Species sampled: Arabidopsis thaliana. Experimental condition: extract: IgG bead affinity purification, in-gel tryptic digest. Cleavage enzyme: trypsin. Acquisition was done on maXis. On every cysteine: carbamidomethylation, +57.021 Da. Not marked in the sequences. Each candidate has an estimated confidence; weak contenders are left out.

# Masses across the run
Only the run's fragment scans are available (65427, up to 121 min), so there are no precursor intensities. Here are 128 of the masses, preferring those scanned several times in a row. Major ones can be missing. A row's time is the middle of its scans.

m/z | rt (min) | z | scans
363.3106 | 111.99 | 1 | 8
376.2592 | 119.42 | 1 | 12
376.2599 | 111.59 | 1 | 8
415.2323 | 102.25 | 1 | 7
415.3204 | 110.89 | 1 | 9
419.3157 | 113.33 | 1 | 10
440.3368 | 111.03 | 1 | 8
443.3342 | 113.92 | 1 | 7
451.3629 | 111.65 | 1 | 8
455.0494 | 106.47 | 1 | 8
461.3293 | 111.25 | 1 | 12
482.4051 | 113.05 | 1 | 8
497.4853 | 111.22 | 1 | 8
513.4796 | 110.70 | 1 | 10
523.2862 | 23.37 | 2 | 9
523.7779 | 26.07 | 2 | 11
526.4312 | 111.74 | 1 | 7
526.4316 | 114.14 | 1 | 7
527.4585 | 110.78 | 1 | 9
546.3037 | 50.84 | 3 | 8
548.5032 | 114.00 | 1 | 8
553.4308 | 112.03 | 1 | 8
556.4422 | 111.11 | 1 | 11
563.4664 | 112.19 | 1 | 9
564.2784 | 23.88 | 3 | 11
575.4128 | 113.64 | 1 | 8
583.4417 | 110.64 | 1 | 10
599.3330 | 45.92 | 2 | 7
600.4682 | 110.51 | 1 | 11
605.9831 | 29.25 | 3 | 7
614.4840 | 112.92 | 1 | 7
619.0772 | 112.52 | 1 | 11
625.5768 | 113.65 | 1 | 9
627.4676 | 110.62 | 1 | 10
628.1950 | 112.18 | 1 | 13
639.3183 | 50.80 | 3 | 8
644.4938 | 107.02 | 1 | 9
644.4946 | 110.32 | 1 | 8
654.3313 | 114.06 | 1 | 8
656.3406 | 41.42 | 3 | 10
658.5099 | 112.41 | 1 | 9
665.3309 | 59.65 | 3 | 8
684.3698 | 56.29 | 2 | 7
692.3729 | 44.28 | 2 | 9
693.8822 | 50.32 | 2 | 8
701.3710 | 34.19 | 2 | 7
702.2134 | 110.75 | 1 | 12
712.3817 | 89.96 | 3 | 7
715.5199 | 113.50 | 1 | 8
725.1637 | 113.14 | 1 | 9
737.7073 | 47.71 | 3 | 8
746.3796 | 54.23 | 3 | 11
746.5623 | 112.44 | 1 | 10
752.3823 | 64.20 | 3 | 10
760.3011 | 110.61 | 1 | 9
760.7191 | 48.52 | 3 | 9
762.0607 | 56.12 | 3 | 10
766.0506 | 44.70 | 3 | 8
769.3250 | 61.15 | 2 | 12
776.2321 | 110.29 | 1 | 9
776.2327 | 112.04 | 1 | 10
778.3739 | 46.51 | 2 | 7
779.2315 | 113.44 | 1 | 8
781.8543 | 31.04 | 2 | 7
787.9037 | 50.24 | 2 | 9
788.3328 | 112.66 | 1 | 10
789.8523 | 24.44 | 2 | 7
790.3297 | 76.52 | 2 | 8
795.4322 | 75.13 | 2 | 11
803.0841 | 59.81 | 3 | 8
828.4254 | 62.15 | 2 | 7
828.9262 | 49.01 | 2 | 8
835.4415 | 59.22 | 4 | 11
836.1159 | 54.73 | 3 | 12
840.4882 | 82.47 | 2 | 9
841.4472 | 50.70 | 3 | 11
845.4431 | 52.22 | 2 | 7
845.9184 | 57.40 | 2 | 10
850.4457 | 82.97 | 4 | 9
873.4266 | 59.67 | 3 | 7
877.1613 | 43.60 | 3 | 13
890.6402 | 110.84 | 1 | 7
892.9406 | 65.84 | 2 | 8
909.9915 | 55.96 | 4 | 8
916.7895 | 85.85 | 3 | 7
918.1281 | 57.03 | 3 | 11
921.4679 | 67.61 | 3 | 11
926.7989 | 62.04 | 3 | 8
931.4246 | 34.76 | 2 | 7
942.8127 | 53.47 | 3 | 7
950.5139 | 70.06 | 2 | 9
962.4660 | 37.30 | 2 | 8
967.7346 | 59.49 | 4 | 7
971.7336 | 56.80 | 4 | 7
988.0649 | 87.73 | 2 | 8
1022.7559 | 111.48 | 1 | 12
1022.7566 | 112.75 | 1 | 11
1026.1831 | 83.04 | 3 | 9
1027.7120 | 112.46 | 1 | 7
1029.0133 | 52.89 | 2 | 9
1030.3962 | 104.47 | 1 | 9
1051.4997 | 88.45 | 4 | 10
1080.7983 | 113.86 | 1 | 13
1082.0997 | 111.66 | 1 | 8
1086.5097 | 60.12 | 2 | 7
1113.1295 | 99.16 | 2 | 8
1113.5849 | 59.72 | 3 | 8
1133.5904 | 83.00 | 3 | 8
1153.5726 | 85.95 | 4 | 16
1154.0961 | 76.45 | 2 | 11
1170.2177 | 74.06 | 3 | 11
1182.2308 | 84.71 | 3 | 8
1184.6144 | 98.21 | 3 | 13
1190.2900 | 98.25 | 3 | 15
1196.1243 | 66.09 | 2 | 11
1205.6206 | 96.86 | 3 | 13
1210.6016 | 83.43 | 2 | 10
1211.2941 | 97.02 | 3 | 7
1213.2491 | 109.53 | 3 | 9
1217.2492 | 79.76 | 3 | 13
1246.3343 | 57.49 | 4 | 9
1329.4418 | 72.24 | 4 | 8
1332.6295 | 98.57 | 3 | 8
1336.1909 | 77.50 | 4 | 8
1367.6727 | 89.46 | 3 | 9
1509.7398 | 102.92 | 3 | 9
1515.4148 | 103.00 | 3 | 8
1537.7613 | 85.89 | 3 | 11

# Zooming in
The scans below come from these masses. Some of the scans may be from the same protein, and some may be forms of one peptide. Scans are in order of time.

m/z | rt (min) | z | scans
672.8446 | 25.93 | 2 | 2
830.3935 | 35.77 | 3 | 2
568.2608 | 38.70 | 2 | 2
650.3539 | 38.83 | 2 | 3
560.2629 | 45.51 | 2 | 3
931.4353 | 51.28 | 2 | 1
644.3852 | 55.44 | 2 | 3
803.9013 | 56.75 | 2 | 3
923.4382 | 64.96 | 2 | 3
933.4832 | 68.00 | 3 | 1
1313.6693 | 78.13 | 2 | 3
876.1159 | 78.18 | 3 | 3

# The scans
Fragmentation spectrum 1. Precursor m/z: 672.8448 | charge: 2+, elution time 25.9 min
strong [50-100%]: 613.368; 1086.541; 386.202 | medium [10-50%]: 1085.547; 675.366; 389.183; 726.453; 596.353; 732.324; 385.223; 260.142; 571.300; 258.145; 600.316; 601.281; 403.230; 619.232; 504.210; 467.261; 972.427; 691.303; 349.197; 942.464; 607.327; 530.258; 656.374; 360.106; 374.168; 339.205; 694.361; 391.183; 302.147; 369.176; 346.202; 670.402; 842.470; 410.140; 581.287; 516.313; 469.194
Annotation: y3 = 403.230; y4 = 516.313; y5 = 613.368; y6 = 726.453; y9 = 1085.547; y10++ = 607.327; b2 = 260.142; b3 = 389.183; b4 = 504.210; b5 = 619.232; b6 = 732.324; b8 = 942.464; y2-NH3 = 258.145; y3-H2O = 385.223; y3-NH3 = 386.202; int. PLQ = 339.205; int. EDD = 360.106; int. PLQQ = 467.261
Match: MKEDDLPLQQK
Conf.: 99%
Protein: a variant or close relative of Brefeldin A-inhibited guanine nucleotide-exchange protein 2 (BIG2, Q9LZX8)

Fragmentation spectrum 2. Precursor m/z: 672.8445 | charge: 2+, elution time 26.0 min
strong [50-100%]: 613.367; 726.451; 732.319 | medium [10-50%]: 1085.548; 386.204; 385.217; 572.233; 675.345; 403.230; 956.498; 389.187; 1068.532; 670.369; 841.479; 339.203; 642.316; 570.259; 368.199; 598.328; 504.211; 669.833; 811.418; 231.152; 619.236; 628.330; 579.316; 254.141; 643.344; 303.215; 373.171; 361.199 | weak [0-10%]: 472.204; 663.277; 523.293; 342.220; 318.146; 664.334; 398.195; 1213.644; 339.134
The same precursor as scan 1 and at about the same time. Shared peaks include scan 1's b3, b4, b5, b6, y3, y5, y6 and y9.
Annotation: y3 = 403.230; y5 = 613.367; y6 = 726.451; y7 = 841.479; y8 = 956.498; y9 = 1085.548; y10 = 1213.644; b3 = 389.187; b4 = 504.211; b5 = 619.236; b6 = 732.319; y3-H2O = 385.217; y3-NH3 = 386.204; precursor-NH3++ = 664.334; int. PLQ = 339.203; int. KED = 373.171
Match: MKEDDLPLQQK
Conf.: 99%
Protein: a variant or close relative of Brefeldin A-inhibited guanine nucleotide-exchange protein 2 (BIG2, Q9LZX8)

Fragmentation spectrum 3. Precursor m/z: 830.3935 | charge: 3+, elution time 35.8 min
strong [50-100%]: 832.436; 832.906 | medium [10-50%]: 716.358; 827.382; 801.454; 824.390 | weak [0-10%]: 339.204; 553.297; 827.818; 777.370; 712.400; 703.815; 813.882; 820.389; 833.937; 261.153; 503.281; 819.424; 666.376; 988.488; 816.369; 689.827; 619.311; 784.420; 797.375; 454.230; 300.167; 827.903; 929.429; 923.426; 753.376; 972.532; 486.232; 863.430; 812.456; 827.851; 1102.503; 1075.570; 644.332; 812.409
Annotation: y2 = 261.153; y4 = 503.281; y8 = 972.532; y16++ = 923.426; b6 = 644.332; b8 = 816.369; y6-H2O = 712.400; precursor-H2O+++ = 824.390
Match: KGELTDGDAERDDDLEVQIENK
Conf.: 60%
Protein: Brefeldin A-inhibited guanine nucleotide-exchange protein 2 (BIG2, Q9LZX8), if the peptide is right

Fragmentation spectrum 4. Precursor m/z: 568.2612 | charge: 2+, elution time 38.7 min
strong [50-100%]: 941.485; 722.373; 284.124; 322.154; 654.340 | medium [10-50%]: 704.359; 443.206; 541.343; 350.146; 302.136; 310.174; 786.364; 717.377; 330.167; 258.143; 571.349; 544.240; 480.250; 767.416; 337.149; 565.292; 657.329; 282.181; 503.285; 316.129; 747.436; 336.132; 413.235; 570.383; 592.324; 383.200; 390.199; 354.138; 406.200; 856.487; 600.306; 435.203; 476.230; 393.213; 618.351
Annotation: y2 = 310.174; y4 = 544.240; y5 = 657.329; y6 = 786.364; b2 = 350.146; y3-CH4SO = 393.213; a2 = 322.154
Match: YWEISM(+15.99)YK
Conf.: 99%
Protein: Brefeldin A-inhibited guanine nucleotide-exchange protein 2 (BIG2, Q9LZX8) (or a close relative)

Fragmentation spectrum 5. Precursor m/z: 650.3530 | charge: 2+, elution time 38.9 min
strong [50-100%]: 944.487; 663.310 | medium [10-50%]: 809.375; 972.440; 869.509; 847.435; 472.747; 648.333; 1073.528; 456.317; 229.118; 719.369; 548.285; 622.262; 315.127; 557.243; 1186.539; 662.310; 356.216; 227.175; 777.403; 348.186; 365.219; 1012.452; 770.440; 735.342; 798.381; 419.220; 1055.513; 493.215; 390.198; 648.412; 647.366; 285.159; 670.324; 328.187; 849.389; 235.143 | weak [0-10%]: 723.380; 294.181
Annotation: y4 = 548.285; y5 = 663.310; y7 = 847.435; y8 = 944.487; y8++ = 472.747; y9 = 1073.528; b2 = 227.175; b3 = 356.216; y9-H2O = 1055.513; int. PAIDCI = 670.324
Match: IIEPAIDCIQK
Conf.: 99%
Protein: Brefeldin A-inhibited guanine nucleotide-exchange protein 2 (BIG2, Q9LZX8)

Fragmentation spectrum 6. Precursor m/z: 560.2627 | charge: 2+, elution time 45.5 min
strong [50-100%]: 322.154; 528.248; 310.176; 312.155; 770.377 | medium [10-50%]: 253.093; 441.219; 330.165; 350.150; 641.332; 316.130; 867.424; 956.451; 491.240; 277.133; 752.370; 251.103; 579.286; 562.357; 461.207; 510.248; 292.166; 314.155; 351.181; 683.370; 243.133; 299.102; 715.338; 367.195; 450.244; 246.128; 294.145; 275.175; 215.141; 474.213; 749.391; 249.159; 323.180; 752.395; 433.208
Relative to scan 4, the neutral mass is about 16.00 Da lighter. The peaks in common include that scan's b2 and y2. Shifted by that mass: scan 4's y4 to 528.248, y5 to 641.332, y6 to 770.377.
Annotation: y2 = 310.176; y3 = 441.219; y4 = 528.248; y5 = 641.332; y6 = 770.377; y7 = 956.451; b2 = 350.150; y2-H2O = 292.166; y6-H2O = 752.370; a2 = 322.154; int. EI-CO = 215.141; int. EI = 243.133; int. EIS-H2O = 312.155; int. WE = 316.130; int. EIS = 330.165; int. EISM = 461.207
Match: YWEISMYK
Conf.: 99%
Protein: Brefeldin A-inhibited guanine nucleotide-exchange protein 2 (BIG2, Q9LZX8) (or a close relative)

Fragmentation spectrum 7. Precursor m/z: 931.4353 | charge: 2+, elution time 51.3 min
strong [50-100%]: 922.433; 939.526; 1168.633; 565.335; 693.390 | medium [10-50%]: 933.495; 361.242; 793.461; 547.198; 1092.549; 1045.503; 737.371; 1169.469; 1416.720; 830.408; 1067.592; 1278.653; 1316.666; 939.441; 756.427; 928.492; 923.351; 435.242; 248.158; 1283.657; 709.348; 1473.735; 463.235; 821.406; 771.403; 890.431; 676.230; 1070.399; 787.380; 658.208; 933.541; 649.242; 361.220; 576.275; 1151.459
Annotation: y2 = 248.158; y3 = 361.242; y5 = 565.335; y6 = 693.390; y8 = 939.526; y9 = 1067.592; y10 = 1168.633; y12 = 1416.720; y13 = 1473.735; y13++ = 737.371; y15++ = 830.408; b6 = 547.198; b9 = 923.351; b10 = 1070.399; b11 = 1169.469; y15-H2O++ = 821.406; b7-H2O = 676.230; b11-H2O = 1151.459; precursor-H2O++ = 922.433
Match: SDADGTM(+15.99)TQFVQGFITK
Conf.: 99%
Protein: Brefeldin A-inhibited guanine nucleotide-exchange protein 2 (BIG2, Q9LZX8)

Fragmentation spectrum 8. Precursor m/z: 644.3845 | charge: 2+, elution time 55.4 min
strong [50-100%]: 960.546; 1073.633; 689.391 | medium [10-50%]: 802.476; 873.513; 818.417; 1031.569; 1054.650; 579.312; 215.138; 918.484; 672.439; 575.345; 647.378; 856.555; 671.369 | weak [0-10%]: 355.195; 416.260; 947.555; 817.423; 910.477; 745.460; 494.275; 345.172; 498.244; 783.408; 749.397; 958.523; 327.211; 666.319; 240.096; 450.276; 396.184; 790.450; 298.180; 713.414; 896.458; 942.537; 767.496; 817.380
Annotation: y5 = 575.345; y6 = 689.391; y7 = 802.476; y8 = 873.513; y9 = 960.546; y10 = 1073.633; b2 = 215.138; b7 = 713.414; y9-H2O = 942.537
Match: TLLSAINSISLR
Conf.: 99%
Protein: Brefeldin A-inhibited guanine nucleotide-exchange protein 2 (BIG2, Q9LZX8)

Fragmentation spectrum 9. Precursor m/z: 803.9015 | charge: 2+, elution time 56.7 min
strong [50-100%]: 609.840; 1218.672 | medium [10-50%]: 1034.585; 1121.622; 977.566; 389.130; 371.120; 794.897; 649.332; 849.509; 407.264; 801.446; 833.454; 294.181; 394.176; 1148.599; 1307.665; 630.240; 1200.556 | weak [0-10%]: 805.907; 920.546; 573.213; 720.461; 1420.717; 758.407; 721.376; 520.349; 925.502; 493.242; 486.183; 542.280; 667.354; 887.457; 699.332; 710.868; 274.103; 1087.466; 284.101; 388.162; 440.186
Annotation: y2 = 294.181; y3 = 407.264; y4 = 520.349; y6 = 720.461; y7 = 849.509; y8 = 920.546; y9 = 977.566; y10 = 1034.585; y11 = 1121.622; y12 = 1218.672; y12++ = 609.840; y13++ = 667.354; y14 = 1420.717; y14++ = 710.868; b3 = 274.103; b4 = 389.130; b5 = 486.183; b6 = 573.213; b7 = 630.240; b12 = 1087.466; b4-H2O = 371.120; precursor-H2O++ = 794.897
Match: GESDPSGGAESLLLFK
Conf.: 99%
Protein: Brefeldin A-inhibited guanine nucleotide-exchange protein 2 (BIG2, Q9LZX8)

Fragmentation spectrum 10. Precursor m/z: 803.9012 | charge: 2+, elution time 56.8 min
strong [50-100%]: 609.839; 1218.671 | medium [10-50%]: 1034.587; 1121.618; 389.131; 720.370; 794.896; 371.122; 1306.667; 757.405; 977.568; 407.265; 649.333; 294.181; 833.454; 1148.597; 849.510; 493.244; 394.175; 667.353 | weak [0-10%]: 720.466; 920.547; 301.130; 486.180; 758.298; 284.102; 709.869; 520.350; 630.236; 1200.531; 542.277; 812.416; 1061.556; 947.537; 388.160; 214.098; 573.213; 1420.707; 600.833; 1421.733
Same precursor as scan 9 and at about the same time. The peaks in common include scan 9's y7, y8, y9, y10, y11, y12, y12++ and y13++.
Annotation: y2 = 294.181; y3 = 407.265; y4 = 520.350; y6 = 720.466; y7 = 849.510; y8 = 920.547; y9 = 977.568; y10 = 1034.587; y11 = 1121.618; y12 = 1218.671; y12++ = 609.839; y13++ = 667.353; b4 = 389.131; b5 = 486.180; b6 = 573.213; b7 = 630.236; b9 = 758.298; b13 = 1200.531; y12-H2O++ = 600.833; b4-H2O = 371.122; precursor-H2O++ = 794.896
Match: GESDPSGGAESLLLFK
Conf.: 99%
Protein: Brefeldin A-inhibited guanine nucleotide-exchange protein 2 (BIG2, Q9LZX8)

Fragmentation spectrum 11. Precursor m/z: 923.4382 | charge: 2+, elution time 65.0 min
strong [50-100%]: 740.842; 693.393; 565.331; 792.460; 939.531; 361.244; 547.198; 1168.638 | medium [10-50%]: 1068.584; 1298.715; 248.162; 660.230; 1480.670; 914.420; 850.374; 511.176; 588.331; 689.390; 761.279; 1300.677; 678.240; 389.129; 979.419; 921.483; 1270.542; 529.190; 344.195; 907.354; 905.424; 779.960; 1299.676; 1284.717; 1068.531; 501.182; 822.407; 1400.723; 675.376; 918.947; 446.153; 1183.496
Relative to scan 7, the neutral mass is about 15.99 Da lighter. Recurring here: that scan's b6, y2, y3, y5, y6, y8 and y10. Shifted by that mass, divided by the ion's charge: scan 7's b9 to 907.354, y12 to 1400.723, y15++ to 822.407.
Annotation: y2 = 248.162; y3 = 361.244; y5 = 565.331; y6 = 693.393; y7 = 792.460; y8 = 939.531; y10 = 1168.638; y11 = 1299.676; y12 = 1400.723; y15++ = 822.407; b4 = 389.129; b5 = 446.153; b6 = 547.198; b7 = 678.240; b9 = 907.354; y6-H2O = 675.376; b6-H2O = 529.190; b7-H2O = 660.230; b8-H2O = 761.279; y11 iso1 = 1300.677
Match: SDADGTMTQFVQGFITK
Conf.: 99%
Protein: Brefeldin A-inhibited guanine nucleotide-exchange protein 2 (BIG2, Q9LZX8)

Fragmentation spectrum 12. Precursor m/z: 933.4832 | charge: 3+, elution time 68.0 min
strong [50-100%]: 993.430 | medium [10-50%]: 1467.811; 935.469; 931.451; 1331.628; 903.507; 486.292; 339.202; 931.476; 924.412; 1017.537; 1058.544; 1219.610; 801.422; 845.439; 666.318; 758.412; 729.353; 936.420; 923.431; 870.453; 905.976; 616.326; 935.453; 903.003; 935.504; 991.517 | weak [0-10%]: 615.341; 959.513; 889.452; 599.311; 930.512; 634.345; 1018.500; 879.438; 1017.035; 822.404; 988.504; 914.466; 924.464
Annotation: y4 = 486.292; y5 = 615.341; y8 = 988.504; y13 = 1467.811; y16++ = 903.507; b9 = 993.430; b12 = 1331.628; b12++ = 666.318; b16++ = 870.453; b17++ = 905.976; y6-NH3 = 729.353; int. PIQ = 339.202
Match: RM(+15.99)EADSSTVPIQPIVVAELMEPLEK
Conf.: 90%
Protein: Brefeldin A-inhibited guanine nucleotide-exchange protein 2 (BIG2, Q9LZX8)

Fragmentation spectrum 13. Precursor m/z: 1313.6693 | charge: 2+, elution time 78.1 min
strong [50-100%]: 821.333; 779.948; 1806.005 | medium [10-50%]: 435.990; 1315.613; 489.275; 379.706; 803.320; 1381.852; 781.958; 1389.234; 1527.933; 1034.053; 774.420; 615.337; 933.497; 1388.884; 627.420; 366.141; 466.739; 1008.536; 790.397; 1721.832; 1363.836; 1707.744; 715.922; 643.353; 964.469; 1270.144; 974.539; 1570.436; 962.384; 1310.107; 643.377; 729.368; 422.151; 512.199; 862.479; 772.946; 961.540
Annotation: y5 = 615.337; y16 = 1806.005; b8 = 821.333; b8-H2O = 803.320
Match: MEADSSTVPIQPIVVAELMEPLEK
Conf.: 60%
Protein: Brefeldin A-inhibited guanine nucleotide-exchange protein 2 (BIG2, Q9LZX8), if the peptide is right

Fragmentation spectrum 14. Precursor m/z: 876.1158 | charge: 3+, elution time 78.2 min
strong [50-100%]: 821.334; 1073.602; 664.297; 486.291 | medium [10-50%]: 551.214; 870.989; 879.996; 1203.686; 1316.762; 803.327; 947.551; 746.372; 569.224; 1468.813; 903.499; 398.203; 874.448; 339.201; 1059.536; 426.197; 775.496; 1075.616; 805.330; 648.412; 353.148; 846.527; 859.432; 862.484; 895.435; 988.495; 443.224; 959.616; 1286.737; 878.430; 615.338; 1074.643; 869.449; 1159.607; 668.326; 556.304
Compared with scan 12, this peptide measures about 172.10 Da lighter. Shared peaks include that scan's y4, y5, y8 and y16++. Moved by the same mass: scan 12's b9 to 821.334 (b8 here).
Annotation: y4 = 486.291; y5 = 615.338; y6 = 746.372; y8 = 988.495; y9 = 1059.536; y16++ = 903.499; b8 = 821.334; b8-H2O = 803.327; int. PIQ = 339.201
Match: MEADSSTVPIQPIVVAELMEPLEK
Conf.: 90%
Protein: Brefeldin A-inhibited guanine nucleotide-exchange protein 2 (BIG2, Q9LZX8)

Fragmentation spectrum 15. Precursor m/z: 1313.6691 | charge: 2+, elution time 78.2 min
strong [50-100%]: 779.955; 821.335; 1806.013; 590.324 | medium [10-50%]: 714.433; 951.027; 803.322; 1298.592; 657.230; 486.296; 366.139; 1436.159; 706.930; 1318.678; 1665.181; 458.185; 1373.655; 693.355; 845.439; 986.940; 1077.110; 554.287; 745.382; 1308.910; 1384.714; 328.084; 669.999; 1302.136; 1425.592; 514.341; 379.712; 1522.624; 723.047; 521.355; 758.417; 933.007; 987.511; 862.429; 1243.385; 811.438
Annotation: y4 = 486.296; y16 = 1806.013; b8 = 821.335; b8-H2O = 803.322
Match: MEADSSTVPIQPIVVAELMEPLEK
Conf.: 60%
Protein: Brefeldin A-inhibited guanine nucleotide-exchange protein 2 (BIG2, Q9LZX8), if the peptide is right

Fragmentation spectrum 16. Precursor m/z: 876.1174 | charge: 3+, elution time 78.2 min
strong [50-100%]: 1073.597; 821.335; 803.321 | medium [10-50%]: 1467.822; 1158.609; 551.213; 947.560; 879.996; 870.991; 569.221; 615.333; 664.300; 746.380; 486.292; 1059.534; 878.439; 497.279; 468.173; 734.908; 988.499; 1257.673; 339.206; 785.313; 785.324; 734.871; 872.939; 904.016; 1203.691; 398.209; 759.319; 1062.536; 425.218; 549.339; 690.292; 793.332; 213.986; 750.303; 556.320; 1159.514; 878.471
Same precursor as scan 14 and at about the same time. Shared peaks include that scan's b8, y4, y5, y6, y8 and y9.
Annotation: y4 = 486.292; y5 = 615.333; y6 = 746.380; y8 = 988.499; y9 = 1059.534; y10 = 1158.609; y11 = 1257.673; y13 = 1467.822; b8 = 821.335; b11 = 1159.514; b8-H2O = 803.321; int. PIQPI = 549.339
Match: MEADSSTVPIQPIVVAELMEPLEK
Conf.: 90%
Protein: Brefeldin A-inhibited guanine nucleotide-exchange protein 2 (BIG2, Q9LZX8)

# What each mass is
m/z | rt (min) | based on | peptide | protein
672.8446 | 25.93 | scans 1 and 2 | MKEDDLPLQQK | a variant or close relative of BIG2
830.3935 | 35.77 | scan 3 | KGELTDGDAERDDDLEVQIENK (uncertain) | BIG2, if the peptide is right
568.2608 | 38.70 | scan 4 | YWEISM(+15.99)YK | BIG2 (or a close relative)
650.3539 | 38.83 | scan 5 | IIEPAIDCIQK | BIG2
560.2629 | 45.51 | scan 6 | YWEISMYK | BIG2 (or a close relative)
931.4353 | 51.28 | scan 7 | SDADGTM(+15.99)TQFVQGFITK | BIG2
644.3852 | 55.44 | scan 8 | TLLSAINSISLR | BIG2
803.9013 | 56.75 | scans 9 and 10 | GESDPSGGAESLLLFK | BIG2
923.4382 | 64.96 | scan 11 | SDADGTMTQFVQGFITK | BIG2
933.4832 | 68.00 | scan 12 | RM(+15.99)EADSSTVPIQPIVVAELMEPLEK | BIG2
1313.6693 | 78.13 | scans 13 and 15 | MEADSSTVPIQPIVVAELMEPLEK (uncertain) | BIG2, if the peptide is right
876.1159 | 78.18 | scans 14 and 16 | MEADSSTVPIQPIVVAELMEPLEK | BIG2

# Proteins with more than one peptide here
- Scans 1, 2, 4, 5, 6, 7, 8, 9, 10, 11, 12, 14 and 16: 8 peptides of Brefeldin A-inhibited guanine nucleotide-exchange protein 2 (BIG2, Q9LZX8) or of its close relatives. Scans 3, 13 and 15 may belong here too.